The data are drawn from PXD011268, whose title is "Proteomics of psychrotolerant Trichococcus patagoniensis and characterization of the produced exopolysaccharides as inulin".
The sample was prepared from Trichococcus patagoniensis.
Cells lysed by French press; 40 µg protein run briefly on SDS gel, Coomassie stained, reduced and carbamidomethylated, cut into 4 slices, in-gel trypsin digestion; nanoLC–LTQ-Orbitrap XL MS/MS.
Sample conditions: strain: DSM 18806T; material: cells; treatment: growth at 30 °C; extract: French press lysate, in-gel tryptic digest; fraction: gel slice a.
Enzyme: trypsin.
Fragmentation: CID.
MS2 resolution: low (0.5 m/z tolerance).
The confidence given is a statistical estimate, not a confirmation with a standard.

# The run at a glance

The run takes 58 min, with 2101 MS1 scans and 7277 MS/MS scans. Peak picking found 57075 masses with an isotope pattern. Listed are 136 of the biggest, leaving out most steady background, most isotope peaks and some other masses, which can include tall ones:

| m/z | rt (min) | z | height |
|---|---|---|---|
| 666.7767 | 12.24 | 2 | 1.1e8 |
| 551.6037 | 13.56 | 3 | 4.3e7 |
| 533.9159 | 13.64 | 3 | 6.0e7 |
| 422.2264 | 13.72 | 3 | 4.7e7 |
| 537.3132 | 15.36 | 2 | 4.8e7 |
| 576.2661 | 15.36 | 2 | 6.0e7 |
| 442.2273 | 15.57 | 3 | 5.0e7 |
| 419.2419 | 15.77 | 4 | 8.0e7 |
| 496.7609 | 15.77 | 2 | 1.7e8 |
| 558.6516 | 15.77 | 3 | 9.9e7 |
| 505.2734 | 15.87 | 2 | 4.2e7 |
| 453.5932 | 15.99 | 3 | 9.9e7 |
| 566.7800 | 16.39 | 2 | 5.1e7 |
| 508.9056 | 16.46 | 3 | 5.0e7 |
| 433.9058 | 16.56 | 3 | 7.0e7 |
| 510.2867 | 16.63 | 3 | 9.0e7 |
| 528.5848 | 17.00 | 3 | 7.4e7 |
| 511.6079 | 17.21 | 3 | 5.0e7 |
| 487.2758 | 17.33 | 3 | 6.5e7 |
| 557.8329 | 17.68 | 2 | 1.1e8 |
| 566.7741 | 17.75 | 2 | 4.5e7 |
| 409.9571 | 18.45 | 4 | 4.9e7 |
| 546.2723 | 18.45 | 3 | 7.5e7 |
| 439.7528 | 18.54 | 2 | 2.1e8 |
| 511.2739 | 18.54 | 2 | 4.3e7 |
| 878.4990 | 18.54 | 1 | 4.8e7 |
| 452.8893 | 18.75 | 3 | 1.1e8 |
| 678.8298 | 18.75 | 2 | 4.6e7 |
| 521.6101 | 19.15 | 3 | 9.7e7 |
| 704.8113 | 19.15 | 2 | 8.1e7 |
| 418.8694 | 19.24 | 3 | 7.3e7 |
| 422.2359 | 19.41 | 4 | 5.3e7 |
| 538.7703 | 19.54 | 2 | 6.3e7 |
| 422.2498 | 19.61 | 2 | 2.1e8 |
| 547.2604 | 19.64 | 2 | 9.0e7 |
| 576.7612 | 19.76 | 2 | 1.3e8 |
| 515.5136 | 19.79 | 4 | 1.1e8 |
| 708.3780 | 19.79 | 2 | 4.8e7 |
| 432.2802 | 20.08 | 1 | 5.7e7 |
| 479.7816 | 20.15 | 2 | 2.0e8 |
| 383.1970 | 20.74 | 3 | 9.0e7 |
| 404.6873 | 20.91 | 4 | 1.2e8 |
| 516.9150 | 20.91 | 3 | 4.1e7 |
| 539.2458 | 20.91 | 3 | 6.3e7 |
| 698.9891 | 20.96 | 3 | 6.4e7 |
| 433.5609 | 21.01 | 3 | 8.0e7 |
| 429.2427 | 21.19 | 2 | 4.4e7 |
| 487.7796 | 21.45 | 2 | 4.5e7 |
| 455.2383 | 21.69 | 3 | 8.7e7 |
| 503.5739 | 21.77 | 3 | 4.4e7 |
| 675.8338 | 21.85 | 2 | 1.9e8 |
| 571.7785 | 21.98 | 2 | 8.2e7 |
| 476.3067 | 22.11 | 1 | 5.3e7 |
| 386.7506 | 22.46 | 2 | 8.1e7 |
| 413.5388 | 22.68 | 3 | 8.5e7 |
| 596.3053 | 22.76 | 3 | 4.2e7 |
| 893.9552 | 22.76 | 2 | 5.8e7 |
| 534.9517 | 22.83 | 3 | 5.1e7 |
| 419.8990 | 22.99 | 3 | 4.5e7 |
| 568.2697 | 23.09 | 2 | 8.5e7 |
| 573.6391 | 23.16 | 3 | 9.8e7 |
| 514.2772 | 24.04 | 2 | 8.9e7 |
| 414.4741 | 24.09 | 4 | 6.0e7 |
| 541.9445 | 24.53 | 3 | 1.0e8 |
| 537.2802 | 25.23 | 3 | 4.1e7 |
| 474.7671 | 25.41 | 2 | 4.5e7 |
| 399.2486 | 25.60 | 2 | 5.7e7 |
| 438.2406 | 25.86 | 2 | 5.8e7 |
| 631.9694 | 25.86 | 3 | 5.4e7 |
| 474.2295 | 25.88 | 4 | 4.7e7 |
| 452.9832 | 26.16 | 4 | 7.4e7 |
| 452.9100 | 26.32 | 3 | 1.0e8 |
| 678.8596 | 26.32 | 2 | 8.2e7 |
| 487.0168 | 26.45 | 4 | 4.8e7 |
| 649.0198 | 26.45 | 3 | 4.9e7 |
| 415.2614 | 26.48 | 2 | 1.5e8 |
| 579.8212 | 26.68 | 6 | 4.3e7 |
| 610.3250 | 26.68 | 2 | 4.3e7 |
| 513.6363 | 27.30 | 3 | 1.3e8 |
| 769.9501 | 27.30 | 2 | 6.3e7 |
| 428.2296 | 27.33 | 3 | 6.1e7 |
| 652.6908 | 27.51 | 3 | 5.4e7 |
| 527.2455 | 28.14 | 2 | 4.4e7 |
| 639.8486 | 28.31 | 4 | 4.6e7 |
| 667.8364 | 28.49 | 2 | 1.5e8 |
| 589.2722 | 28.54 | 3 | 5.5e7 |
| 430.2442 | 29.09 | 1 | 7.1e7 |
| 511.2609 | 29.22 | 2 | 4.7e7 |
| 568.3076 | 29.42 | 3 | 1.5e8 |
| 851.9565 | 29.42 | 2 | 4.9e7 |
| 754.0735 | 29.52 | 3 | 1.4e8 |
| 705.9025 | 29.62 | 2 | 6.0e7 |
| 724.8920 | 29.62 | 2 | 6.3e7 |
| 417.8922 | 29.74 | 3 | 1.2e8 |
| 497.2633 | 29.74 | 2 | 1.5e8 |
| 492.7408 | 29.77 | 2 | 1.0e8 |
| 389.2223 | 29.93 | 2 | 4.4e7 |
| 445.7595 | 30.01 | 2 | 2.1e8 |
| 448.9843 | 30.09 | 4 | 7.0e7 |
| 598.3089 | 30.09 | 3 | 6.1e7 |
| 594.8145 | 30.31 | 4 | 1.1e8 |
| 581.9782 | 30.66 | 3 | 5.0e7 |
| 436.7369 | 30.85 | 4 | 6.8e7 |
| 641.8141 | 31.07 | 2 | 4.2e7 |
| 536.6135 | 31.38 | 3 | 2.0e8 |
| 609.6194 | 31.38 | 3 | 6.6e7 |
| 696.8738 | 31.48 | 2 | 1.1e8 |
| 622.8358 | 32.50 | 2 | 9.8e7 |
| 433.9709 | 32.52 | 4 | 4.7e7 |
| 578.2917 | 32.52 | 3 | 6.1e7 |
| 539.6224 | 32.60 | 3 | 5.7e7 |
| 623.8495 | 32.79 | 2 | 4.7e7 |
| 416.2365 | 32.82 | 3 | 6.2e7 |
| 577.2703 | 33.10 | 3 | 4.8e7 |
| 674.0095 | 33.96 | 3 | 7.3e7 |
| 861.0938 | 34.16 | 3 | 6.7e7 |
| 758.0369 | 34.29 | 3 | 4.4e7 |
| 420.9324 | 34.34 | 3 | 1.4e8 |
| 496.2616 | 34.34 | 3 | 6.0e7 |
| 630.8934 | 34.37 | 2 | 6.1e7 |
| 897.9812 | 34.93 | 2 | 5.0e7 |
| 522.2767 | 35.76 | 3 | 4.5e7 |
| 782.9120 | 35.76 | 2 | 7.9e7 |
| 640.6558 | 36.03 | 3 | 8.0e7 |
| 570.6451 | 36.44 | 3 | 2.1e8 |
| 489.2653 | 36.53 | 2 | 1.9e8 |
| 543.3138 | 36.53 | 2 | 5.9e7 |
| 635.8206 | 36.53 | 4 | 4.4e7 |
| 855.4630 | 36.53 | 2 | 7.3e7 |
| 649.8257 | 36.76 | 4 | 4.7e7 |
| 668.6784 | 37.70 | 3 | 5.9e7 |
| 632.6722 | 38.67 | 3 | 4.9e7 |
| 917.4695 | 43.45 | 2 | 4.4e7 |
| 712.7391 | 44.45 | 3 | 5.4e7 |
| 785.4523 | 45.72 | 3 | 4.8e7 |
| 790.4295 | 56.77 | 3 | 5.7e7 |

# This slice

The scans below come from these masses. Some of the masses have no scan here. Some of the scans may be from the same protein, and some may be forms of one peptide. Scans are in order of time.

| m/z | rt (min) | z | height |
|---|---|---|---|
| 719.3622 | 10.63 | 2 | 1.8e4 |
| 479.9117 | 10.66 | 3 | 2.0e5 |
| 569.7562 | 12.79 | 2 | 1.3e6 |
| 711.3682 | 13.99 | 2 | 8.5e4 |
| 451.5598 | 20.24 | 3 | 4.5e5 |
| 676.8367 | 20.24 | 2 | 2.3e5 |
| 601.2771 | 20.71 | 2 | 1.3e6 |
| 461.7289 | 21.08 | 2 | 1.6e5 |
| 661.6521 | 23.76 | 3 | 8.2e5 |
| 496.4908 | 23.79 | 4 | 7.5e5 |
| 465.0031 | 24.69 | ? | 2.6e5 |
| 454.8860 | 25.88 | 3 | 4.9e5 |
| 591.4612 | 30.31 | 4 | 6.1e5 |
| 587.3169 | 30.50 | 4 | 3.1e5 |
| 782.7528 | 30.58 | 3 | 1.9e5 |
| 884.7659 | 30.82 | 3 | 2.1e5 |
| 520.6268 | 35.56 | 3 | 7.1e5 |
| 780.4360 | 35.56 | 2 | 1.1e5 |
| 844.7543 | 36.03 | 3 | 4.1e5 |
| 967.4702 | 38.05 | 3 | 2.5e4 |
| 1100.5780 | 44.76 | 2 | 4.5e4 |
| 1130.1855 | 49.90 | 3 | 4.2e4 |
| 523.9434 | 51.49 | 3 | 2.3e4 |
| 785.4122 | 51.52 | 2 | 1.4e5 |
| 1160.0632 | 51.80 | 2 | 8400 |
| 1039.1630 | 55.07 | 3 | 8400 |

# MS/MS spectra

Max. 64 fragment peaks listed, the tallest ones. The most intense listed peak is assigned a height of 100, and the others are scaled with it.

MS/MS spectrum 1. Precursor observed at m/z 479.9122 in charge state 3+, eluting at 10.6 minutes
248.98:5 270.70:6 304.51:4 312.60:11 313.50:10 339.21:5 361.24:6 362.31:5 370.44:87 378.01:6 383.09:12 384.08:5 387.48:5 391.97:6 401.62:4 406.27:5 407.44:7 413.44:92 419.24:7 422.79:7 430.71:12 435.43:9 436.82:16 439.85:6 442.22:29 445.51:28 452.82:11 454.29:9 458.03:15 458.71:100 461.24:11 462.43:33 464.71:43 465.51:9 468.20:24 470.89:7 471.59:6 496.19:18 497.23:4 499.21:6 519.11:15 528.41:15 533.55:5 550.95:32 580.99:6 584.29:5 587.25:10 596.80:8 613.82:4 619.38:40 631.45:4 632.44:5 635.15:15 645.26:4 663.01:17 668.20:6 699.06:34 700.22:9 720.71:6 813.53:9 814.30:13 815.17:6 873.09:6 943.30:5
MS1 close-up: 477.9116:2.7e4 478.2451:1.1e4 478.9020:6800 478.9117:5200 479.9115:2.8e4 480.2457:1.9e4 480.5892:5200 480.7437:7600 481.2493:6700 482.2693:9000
Peak annotations: 383.09 [y3] | 496.19 [y4] | 370.44 [y6^2+] | 550.95 [y9^2+] | 619.38 [y10^2+] | 413.44 [y10^3+] | 663.01 [y11^2+] | 442.22 [y11^3+] | 584.29 [b5] | 699.06 [b6] | 814.30 [b7] | 471.59 [b8^2+] | 528.41 [b9^2+] | 596.80 [b10^2+] | 632.44 [b11^2+] | 312.60 [y5^2+ or y8-H2O^3+] | 497.23 [y4 M+1] | 700.22 [b6 M+1] | 815.17 [b7 M+1]
Peptide: LSHM[+15.9949]VDDKLHAR (0.99)

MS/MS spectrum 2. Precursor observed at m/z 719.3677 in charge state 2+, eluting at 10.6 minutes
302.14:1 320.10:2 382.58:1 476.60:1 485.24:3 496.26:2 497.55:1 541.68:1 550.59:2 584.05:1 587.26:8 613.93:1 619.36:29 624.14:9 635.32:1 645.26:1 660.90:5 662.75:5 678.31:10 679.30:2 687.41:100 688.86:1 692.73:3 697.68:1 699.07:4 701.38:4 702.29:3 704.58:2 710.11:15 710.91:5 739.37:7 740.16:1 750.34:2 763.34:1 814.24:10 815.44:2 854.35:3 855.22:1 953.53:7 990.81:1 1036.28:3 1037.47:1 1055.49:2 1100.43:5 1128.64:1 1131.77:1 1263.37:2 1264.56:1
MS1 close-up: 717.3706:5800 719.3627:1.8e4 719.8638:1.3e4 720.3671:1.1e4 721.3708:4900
Same neutral mass as scan 1, in a different charge state and at about the same time. The peaks in common include that scan's b6, b7, y10^2+ and y11^2+.
Peak annotations: 624.14 [y5] | 739.37 [y6] | 854.35 [y7] | 953.53 [y8] | 1100.43 [y9] | 619.36 [y10^2+] | 662.75 [y11^2+] | 485.24 [b4] | 699.07 [b6] | 814.24 [b7] | 1055.49 [b9] | 710.11 [prec-H2O^2+] | 855.22 [y7 M+1]
Peptide: LSHM[+15.9949]VDDKLHAR (0.99)

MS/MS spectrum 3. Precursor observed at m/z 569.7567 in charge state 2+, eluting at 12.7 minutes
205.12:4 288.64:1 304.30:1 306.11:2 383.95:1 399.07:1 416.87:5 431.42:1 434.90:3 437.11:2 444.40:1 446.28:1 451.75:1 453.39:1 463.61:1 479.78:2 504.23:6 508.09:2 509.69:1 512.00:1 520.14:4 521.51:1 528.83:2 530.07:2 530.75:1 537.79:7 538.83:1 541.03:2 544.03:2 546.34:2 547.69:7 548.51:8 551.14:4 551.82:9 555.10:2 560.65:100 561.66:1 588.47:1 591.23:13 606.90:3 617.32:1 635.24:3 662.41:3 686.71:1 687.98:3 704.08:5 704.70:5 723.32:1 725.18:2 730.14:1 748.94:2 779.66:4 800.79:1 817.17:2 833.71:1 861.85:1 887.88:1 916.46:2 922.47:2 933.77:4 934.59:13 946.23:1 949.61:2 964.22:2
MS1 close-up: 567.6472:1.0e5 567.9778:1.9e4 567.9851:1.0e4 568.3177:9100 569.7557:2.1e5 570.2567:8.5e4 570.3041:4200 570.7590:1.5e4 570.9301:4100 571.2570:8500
Peak annotations: 504.23 [y4] | 591.23 [y5] | 934.59 [y8] | 205.12 [b2] | 306.11 [b3] | 635.24 [b6] | 964.22 [b9] | 916.46 [y8-H2O] | 520.14 [a5] | 560.65 [prec-H2O^2+]
Peptide: GM[+15.9949]TELSAEER (0.99)

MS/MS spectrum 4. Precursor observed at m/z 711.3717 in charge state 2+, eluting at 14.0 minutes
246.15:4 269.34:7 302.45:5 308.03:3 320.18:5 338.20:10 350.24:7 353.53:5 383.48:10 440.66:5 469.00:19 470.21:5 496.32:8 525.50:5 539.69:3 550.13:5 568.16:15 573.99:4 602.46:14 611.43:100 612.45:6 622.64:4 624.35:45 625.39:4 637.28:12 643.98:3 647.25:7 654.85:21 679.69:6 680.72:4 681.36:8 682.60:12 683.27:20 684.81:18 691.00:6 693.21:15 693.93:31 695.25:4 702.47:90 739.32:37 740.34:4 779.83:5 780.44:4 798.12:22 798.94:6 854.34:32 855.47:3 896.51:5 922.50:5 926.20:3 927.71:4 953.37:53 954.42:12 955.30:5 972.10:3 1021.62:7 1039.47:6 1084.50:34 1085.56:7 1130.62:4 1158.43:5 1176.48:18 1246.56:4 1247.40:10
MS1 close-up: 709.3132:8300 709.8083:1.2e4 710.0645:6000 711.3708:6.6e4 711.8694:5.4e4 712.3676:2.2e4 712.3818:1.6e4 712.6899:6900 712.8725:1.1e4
Relative to scan 1, the neutral mass is about 15.99 Da lighter. The peaks in common include scan 1's y4. Moved by the same mass, divided by the ion's charge: that scan's b5 to 568.16, b6 to 683.27, b7 to 798.12, y10^2+ to 611.43, y11^2+ to 654.85.
Peak annotations: 246.15 [y2] | 496.32 [y4] | 624.35 [y5] | 739.32 [y6] | 854.34 [y7] | 953.37 [y8] | 1084.50 [y9] | 611.43 [y10^2+] | 654.85 [y11^2+] | 338.20 [b3] | 469.00 [b4] | 568.16 [b5] | 683.27 [b6] | 798.12 [b7] | 926.20 [b8] | 1039.47 [b9] | 1176.48 [b10] | 1247.40 [b11] | 602.46 [y10-H2O^2+] | 320.18 [b3-H2O] | 550.13 [b5-H2O] | 1158.43 [b10-H2O] | 702.47 [prec-H2O^2+] | 625.39 [y5 M+1] | 740.34 [y6 M+1] | 798.94 [b7 M+1] | 855.47 [y7 M+1] | 954.42 [y8 M+1] | 1085.56 [y9 M+1]
Peptide: LSHMVDDKLHAR (0.99)

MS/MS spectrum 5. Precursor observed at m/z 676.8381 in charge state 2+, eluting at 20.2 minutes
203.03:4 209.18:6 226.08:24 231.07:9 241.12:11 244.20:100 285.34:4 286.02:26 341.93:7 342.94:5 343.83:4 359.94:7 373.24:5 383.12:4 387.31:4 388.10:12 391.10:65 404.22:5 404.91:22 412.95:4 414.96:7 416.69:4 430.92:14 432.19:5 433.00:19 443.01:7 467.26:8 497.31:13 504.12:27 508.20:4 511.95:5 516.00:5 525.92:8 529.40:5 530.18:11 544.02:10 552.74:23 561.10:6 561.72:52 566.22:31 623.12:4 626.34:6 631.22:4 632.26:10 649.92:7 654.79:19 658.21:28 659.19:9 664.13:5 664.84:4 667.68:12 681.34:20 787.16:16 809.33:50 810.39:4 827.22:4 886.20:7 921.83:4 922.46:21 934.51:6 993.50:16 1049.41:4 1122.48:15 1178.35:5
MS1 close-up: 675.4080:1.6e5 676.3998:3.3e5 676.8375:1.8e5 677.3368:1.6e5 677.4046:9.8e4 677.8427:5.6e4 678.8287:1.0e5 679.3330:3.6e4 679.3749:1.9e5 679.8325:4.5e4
Peak annotations: 467.26 [y3] | 566.22 [y4] | 681.34 [y5] | 809.33 [y6] | 922.46 [y7] | 993.50 [y8] | 497.31 [y8^2+] | 1122.48 [y9] | 561.72 [y9^2+] | 626.34 [y10^2+] | 231.07 [b2] | 359.94 [b3] | 1049.41 [b9] | 1178.35 [b10] | 286.02 [y2-H2O] | 664.13 [y5-NH3] | 552.74 [y9-H2O^2+] | 203.03 [a2] | 667.68 [prec-H2O^2+] | 810.39 [y6 M+1]
Peptide: TEEALKDVYER (0.99)

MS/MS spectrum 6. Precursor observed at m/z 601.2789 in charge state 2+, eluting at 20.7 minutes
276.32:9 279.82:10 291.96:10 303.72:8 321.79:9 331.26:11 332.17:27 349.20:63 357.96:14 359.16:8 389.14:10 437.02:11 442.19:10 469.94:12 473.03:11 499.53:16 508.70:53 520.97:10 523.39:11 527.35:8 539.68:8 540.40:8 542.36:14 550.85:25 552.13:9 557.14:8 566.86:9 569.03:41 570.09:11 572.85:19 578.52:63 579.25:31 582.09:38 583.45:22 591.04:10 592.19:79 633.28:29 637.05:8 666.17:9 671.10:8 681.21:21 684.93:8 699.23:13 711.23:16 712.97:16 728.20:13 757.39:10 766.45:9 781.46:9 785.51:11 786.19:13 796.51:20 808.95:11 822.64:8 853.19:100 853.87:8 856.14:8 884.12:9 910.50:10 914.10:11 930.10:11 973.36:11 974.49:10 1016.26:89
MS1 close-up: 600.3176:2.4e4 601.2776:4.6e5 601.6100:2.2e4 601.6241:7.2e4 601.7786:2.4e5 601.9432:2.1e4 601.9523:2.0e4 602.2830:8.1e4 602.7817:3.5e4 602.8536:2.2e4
Peak annotations: 633.28 [y5] | 853.19 [y7] | 1016.26 [y8] | 508.70 [y8^2+] | 349.20 [b3] | 569.03 [b5] | 914.10 [b8] | 332.17 [b3-NH3] | 389.14 [b4-NH3] | 552.13 [b5-NH3] | 681.21 [b6-NH3] | 592.19 [prec-H2O^2+] | 570.09 [b5 M+1]
Peptide: NAYGYESEIR (0.99)

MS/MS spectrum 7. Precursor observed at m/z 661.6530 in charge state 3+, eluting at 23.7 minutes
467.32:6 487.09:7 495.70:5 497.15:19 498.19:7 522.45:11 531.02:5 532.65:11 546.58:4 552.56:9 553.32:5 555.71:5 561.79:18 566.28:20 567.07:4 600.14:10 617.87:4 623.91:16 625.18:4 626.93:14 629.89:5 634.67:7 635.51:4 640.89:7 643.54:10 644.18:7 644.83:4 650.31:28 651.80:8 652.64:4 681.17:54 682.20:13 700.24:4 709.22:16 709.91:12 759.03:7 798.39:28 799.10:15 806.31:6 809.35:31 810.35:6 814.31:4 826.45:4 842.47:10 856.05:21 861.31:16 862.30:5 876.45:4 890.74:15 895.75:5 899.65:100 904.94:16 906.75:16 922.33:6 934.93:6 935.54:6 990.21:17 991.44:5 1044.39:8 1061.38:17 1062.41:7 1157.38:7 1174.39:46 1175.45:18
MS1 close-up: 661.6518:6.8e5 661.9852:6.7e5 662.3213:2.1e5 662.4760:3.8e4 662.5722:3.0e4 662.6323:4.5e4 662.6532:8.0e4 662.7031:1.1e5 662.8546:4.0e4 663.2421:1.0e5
Against scan 5, the neutral mass is about 630.28 Da heavier. The peaks in common include that scan's y4, y5, y6, y8^2+ and y9^2+. Moved by the same mass: that scan's b2 to 861.31 (b8 here), b3 to 990.21 (b9 here).
Peak annotations: 566.28 [y4] | 681.17 [y5] | 809.35 [y6] | 497.15 [y8^2+] | 561.79 [y9^2+] | 798.39 [y13^2+] | 532.65 [y13^3+] | 856.05 [y14^2+] | 899.65 [y15^2+] | 600.14 [y15^3+] | 934.93 [y16^2+] | 623.91 [y16^3+] | 861.31 [b8] | 990.21 [b9] | 495.70 [b9^2+] | 1061.38 [b10] | 1174.39 [b11] | 651.80 [b12^2+] | 709.22 [b13^2+] | 904.94 [b16^2+] | 1044.39 [b10-NH3] | 682.20 [y5 M+1] | 810.35 [y6 M+1] | 862.30 [b8 M+1] | 1062.41 [b10 M+1] | 1175.45 [b11 M+1]
Peptide: NASDSRTEEALKDVYER (0.99)

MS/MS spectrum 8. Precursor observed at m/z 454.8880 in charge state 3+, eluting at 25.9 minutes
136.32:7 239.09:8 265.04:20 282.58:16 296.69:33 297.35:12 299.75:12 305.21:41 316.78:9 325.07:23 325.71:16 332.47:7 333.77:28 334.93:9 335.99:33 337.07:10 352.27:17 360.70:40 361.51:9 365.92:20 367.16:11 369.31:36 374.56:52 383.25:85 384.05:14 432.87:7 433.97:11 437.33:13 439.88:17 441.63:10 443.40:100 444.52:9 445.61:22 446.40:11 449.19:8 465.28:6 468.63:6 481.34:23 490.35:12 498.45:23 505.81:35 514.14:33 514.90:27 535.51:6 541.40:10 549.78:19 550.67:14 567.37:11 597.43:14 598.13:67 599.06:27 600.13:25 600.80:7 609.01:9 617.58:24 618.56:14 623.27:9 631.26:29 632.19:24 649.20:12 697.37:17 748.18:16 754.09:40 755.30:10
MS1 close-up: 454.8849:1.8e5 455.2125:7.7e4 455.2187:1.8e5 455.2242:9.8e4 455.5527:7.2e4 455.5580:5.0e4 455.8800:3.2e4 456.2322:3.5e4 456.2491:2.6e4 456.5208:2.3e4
Peak annotations: none made
Peptide: no confident match

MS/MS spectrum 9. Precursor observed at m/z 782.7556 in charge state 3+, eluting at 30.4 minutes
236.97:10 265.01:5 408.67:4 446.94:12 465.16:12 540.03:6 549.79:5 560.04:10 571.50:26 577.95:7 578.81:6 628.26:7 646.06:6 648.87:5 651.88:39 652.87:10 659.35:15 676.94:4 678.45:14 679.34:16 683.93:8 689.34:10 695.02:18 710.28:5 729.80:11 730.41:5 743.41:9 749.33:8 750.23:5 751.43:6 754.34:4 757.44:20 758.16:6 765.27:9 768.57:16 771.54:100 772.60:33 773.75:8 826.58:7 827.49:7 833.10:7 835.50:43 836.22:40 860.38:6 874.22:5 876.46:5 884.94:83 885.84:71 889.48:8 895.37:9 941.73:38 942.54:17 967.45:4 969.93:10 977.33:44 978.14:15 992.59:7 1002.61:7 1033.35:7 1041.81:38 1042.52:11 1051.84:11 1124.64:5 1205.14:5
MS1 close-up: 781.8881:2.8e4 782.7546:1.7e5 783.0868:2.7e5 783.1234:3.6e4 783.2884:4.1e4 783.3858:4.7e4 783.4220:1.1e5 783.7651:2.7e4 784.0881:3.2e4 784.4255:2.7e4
Peak annotations: 678.45 [y12^2+] | 771.54 [y14^2+] | 835.50 [y15^2+] | 884.94 [y16^2+] | 941.73 [y17^2+] | 977.33 [y18^2+] | 1041.81 [y19^2+] | 695.02 [y19^3+] | 749.33 [y20^3+] | 265.01 [b2] | 465.16 [b4] | 729.80 [b13^2+] | 969.93 [b18^2+] | 1124.64 [y10-NH3] | 826.58 [y15-H2O^2+] | 659.35 [b6-H2O] | 571.50 [y10^2+ or b16^3+] | 651.88 [b12^2+ or y18^3+]
Peptide: TYEAIVKGETIPRPGVPESFR (0.99)

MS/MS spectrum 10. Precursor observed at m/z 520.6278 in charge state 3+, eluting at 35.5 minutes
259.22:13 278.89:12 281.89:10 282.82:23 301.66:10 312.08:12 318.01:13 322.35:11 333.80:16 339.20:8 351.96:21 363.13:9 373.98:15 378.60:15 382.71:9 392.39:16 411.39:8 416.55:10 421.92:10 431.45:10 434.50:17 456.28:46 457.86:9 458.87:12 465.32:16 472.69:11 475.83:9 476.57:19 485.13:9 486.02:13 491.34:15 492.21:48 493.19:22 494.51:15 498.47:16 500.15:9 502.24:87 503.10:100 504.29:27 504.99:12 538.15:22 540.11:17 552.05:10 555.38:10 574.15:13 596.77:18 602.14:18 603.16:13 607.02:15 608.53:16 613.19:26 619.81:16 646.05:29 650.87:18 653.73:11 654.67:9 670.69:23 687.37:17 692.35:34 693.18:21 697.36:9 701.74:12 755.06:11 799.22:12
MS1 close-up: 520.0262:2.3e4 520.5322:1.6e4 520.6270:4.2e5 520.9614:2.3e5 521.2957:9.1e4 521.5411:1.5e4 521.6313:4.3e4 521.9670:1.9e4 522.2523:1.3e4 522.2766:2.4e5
Peak annotations: 692.35 [y5] | 646.05 [y11^2+] | 456.28 [b4] | 619.81 [b11^2+]
Peptide: IRSVGELLQNQFR (0.98)

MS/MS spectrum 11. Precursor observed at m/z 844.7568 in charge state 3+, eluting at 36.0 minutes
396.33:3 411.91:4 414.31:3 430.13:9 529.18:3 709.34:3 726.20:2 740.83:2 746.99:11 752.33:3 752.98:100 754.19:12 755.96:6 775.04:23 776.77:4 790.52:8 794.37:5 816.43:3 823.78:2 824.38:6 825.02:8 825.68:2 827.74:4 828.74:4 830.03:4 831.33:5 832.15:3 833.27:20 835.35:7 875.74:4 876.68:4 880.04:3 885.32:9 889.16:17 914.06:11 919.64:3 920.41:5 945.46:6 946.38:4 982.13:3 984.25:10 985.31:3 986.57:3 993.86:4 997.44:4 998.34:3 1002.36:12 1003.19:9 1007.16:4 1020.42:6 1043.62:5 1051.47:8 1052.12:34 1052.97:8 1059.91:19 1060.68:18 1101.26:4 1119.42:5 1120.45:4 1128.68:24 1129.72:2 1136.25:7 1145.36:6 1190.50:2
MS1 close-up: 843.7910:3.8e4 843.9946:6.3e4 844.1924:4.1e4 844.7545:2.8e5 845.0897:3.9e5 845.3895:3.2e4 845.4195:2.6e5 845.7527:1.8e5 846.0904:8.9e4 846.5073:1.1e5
Peak annotations: 430.13 [y4] | 726.20 [y12^2+] | 775.04 [y13^2+] | 824.38 [y14^2+] | 889.16 [y15^2+] | 945.46 [y16^2+] | 1002.36 [y17^2+] | 1059.91 [y18^2+] | 1128.68 [y19^2+] | 752.98 [y19^3+] | 529.18 [b4] | 885.32 [b7] | 984.25 [b8] | 1052.12 [b17^2+] | 985.31 [b8 M+1]
Peptide: YIHDNLEVPIERVDYMDVSPK (0.99)

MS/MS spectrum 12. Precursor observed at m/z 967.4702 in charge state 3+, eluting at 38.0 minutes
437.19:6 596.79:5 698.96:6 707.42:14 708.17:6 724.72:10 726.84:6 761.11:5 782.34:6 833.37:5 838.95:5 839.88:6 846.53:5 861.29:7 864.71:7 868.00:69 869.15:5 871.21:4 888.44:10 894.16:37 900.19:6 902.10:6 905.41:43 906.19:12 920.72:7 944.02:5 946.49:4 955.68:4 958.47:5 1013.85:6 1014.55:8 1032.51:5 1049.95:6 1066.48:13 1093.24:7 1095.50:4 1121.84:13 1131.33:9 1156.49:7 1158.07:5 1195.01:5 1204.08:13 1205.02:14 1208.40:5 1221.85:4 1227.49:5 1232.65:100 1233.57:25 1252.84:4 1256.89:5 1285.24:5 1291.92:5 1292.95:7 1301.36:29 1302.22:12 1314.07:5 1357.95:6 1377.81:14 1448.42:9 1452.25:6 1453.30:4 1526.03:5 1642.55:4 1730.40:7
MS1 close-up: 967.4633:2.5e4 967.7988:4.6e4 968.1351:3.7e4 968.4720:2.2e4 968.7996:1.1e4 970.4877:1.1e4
Peak annotations: 1014.55 [y10] | 1448.42 [y13] | 724.72 [y13^2+] | 782.34 [y14^2+] | 1066.48 [y18^2+] | 1232.65 [y21^2+] | 1301.36 [y22^2+] | 868.00 [y22^3+] | 905.41 [y23^3+] | 437.19 [b4] | 1208.40 [b10] | 1452.25 [b12] | 726.84 [b12^2+] | 1730.40 [b14] | 1156.49 [b19^2+] | 1377.81 [b24^2+] | 900.19 [y9-NH3] | 1121.84 [y19-NH3^2+ or y19-H2O^2+] | 1204.08 [y20^2+ or b20-H2O^2+] | 1453.30 [b12 M+1]
Peptide: SVLHGFQFYEEDYDRPISQLSGGQK (0.99)

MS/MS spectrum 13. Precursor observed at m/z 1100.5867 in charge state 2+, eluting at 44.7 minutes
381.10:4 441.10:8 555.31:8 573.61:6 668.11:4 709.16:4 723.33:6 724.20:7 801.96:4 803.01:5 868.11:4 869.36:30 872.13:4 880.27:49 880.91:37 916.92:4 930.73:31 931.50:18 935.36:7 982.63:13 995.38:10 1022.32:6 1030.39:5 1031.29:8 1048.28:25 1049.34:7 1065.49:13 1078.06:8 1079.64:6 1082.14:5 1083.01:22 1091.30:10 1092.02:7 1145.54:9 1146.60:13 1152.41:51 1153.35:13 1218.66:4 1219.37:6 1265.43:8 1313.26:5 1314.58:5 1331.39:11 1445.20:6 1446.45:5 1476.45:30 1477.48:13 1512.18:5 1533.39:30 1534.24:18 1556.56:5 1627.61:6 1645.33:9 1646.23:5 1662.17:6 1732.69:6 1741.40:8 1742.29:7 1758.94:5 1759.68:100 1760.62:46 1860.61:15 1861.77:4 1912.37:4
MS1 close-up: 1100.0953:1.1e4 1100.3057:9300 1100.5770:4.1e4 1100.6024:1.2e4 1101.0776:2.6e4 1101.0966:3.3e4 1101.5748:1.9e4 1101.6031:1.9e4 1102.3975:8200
Peak annotations: 381.10 [y3] | 555.31 [y5] | 668.11 [y6] | 869.36 [y8] | 982.63 [y9] | 1152.41 [y11] | 1265.43 [y12] | 1476.45 [y14] | 1533.39 [y15] | 1759.68 [y17] | 880.27 [y17^2+] | 1860.61 [y18] | 930.73 [y18^2+] | 995.38 [y19^2+] | 441.10 [b4] | 724.20 [b7] | 935.36 [b9] | 1048.28 [b10] | 1218.66 [b12] | 1331.39 [b13] | 1732.69 [b17] | 803.01 [b8-H2O] | 1030.39 [b10-H2O] | 1031.29 [b10-NH3] | 1314.58 [b13-NH3] | 1627.61 [b16-H2O] | 1091.30 [prec-H2O^2+] | 1049.34 [b10 M+1] | 1153.35 [y11 M+1] | 1477.48 [y14 M+1] | 1534.24 [y15 M+1] | 1760.62 [y17 M+1] | 1861.77 [y18 M+1]
Peptide: PIETPEGPNIGLINSLSSYAK (0.99)

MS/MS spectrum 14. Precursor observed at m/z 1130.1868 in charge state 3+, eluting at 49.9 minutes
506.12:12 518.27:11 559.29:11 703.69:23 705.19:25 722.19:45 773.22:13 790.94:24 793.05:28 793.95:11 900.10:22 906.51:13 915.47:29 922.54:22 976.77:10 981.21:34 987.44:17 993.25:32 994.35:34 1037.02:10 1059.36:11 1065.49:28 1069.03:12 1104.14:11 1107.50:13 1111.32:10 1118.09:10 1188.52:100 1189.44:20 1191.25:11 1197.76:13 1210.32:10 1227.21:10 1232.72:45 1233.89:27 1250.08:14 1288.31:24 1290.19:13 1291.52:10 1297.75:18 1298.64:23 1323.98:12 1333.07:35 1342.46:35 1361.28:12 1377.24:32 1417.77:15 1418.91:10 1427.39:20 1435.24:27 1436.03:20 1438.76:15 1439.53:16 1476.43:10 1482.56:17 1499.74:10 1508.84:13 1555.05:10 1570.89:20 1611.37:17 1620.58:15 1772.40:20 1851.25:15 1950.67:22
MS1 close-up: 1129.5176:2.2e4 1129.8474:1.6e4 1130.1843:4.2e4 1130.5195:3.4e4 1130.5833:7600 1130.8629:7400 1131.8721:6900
Peak annotations: 518.27 [y5] | 722.19 [y7] | 793.05 [y8] | 993.25 [y10] | 1250.08 [y24^2+] | 1298.64 [y25^2+] | 1342.46 [y26^2+] | 1377.24 [y27^2+] | 1427.39 [y28^2+] | 1508.84 [y29^2+] | 987.44 [b10] | 1950.67 [b19] | 1069.03 [b20^2+] | 1197.76 [b23^2+] | 1232.72 [b24^2+] | 1297.75 [b25^2+] | 1333.07 [b26^2+] | 1435.24 [b28^2+] | 1620.58 [b32^2+] | 705.19 [y7-NH3] | 773.22 [b8-H2O] | 1188.52 [b23-H2O^2+] | 1323.98 [b26-H2O^2+] | 506.12 [a5] | 1288.31 [b13-H2O or b25-H2O^2+] | 793.95 [y8 M+1]
Peptide: SLGIYVASPVFDGADEDDVWGTVAEAGM[+15.9949]ANDAK selected as M+2 (0.90)

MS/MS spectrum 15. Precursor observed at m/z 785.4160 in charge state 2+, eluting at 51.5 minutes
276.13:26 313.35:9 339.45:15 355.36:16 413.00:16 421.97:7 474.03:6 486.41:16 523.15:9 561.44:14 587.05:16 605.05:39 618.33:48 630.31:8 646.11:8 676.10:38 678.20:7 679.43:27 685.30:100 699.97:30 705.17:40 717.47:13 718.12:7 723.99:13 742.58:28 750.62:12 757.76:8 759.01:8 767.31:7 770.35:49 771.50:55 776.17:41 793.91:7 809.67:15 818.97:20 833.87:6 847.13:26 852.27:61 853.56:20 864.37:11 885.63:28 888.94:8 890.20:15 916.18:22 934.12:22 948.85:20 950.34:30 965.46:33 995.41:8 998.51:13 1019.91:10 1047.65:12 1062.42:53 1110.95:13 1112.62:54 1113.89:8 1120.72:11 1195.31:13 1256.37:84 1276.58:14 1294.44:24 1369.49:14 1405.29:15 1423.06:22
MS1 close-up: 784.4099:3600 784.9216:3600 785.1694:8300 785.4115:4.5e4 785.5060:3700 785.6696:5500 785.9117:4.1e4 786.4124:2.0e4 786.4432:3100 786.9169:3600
Peak annotations: 276.13 [y2] | 618.33 [y6] | 705.17 [y7] | 852.27 [y8] | 965.46 [y9] | 1112.62 [y10] | 1256.37 [y12] | 1369.49 [y13] | 685.30 [y13^2+] | 605.05 [b6] | 718.12 [b7] | 1195.31 [b12] | 1294.44 [b13] | 474.03 [y9-H2O^2+] | 587.05 [b6-H2O] | 1062.42 [b11-H2O] | 1276.58 [b13-H2O] | 776.17 [prec-H2O^2+]
Peptide: SILGSFLFSGADVEK (0.99)

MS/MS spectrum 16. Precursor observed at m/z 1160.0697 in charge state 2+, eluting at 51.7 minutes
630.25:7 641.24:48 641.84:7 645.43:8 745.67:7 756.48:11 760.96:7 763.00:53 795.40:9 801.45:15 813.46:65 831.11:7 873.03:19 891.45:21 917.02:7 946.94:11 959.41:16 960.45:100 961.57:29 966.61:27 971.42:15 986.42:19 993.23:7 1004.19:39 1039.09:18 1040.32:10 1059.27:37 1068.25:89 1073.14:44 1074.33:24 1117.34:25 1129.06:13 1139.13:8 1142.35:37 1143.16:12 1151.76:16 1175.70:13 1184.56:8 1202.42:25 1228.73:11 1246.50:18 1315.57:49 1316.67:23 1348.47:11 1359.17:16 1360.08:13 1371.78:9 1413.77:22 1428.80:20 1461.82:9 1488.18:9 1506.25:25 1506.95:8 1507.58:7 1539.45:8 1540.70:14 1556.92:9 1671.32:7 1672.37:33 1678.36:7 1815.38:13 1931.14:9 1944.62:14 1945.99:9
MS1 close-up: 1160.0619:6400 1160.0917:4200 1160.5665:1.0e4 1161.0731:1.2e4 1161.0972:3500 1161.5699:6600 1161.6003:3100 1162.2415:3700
Peak annotations: 641.24 [y5] | 756.48 [y6] | 813.46 [y7] | 960.45 [y8] | 1202.42 [y10] | 1315.57 [y11] | 1428.80 [y12] | 1556.92 [y13] | 1068.25 [y19^2+] | 763.00 [b8] | 891.45 [b9] | 1004.19 [b10] | 1117.34 [b11] | 1246.50 [b12] | 1944.62 [b18] | 795.40 [y7-H2O] | 1184.56 [y10-H2O] | 630.25 [b7-H2O] | 986.42 [b10-H2O] | 1073.14 [b20^2+ or y9] | 961.57 [y8 M+1] | 1316.67 [y11 M+1]
Peptide: ALGFGSDDQILEIFGDHESLR (0.99)

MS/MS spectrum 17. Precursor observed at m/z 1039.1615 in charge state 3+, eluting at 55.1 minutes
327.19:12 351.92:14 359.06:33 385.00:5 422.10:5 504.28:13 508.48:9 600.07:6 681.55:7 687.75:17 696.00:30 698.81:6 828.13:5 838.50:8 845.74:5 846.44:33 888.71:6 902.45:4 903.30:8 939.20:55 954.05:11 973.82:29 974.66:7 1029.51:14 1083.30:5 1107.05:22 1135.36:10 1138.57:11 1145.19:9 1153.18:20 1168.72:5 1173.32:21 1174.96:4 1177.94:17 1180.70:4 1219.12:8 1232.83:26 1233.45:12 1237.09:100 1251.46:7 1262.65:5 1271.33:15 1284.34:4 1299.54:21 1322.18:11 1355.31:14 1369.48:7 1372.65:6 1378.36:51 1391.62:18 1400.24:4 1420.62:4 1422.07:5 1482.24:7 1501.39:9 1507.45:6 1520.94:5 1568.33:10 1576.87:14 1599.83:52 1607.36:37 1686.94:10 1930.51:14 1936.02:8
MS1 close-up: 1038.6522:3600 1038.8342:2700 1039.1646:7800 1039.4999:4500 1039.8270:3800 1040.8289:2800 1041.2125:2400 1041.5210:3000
Peak annotations: 359.06 [y3] | 1083.30 [y10] | 1507.45 [y14] | 939.20 [y18^2+] | 1135.36 [y21^2+] | 1501.39 [y27^2+] | 600.07 [b5] | 846.44 [b7] | 1237.09 [b10] | 1607.36 [b14] | 902.45 [b16^2+] | 1138.57 [b20^2+] | 1378.36 [b25^2+] | 828.13 [b7-H2O] | 1369.48 [b25-H2O^2+]
Peptide: IMPEEDMPYMPDGTPVDIMLNPLGVPSR selected as M+1 (0.60); else another sequence or form (0.40)

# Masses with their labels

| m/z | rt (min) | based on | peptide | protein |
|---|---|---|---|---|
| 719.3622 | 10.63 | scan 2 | LSHM[+15.9949]VDDKLHAR | rpoB |
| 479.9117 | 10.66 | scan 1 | LSHM[+15.9949]VDDKLHAR | rpoB |
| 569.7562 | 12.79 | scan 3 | GM[+15.9949]TELSAEER | rpoB |
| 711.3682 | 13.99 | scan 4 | LSHMVDDKLHAR | rpoB |
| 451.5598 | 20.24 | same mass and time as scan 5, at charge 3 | TEEALKDVYER | rpoB |
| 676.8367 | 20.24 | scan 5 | TEEALKDVYER | rpoB |
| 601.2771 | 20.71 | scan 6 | NAYGYESEIR | ATP-binding cassette subfamily F protein 3 (A0A2T5I8A9) |
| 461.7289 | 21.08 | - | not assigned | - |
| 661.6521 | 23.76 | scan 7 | NASDSRTEEALKDVYER | rpoB |
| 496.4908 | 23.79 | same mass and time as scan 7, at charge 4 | NASDSRTEEALKDVYER | rpoB |
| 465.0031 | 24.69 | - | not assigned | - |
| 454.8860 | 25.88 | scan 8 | not assigned | - |
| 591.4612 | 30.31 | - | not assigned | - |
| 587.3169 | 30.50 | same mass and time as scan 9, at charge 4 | TYEAIVKGETIPRPGVPESFR | rpoB |
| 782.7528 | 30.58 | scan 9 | TYEAIVKGETIPRPGVPESFR | rpoB |
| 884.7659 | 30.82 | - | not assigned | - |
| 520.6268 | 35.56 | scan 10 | IRSVGELLQNQFR | rpoB |
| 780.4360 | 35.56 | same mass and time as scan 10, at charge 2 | IRSVGELLQNQFR | rpoB |
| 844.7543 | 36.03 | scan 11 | YIHDNLEVPIERVDYMDVSPK | rpoB |
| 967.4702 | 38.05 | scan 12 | SVLHGFQFYEEDYDRPISQLSGGQK | ATP-binding cassette subfamily F protein 3 (A0A2T5I8A9) |
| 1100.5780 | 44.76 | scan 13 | PIETPEGPNIGLINSLSSYAK | rpoB |
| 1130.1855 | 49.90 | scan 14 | SLGIYVASPVFDGADEDDVWGTVAEAGM[+15.9949]ANDAK selected as M+2 | rpoB |
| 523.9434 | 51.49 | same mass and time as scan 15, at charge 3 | SILGSFLFSGADVEK | ATP-binding cassette subfamily F protein 3 (A0A2T5I8A9) |
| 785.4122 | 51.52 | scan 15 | SILGSFLFSGADVEK | ATP-binding cassette subfamily F protein 3 (A0A2T5I8A9) |
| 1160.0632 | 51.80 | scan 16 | ALGFGSDDQILEIFGDHESLR | rpoB |
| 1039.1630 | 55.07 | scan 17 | IMPEEDMPYMPDGTPVDIMLNPLGVPSR selected as M+1 (uncertain) | rpoB, if the peptide is right |

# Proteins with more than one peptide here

- Scans 1, 2, 3, 4, 5, 7, 9, 10, 11, 13, 14 and 16: 10 peptides of DNA-directed RNA polymerase subunit beta (rpoB, A0A2T5IJE2). These scans cover residues 198-218, 228-244, 413-425, 520-540, 600-620, 846-855, 978-1010, 1036-1047 and 1105-1125 of its 1175 residues. Scan 17 may belong here too.
- Scans 6, 12 and 15: 3 peptides of ATP-binding cassette subfamily F protein 3 (C8U37_1329, A0A2T5I8A9). These scans cover residues 138-172 and 429-443 of its 651 residues.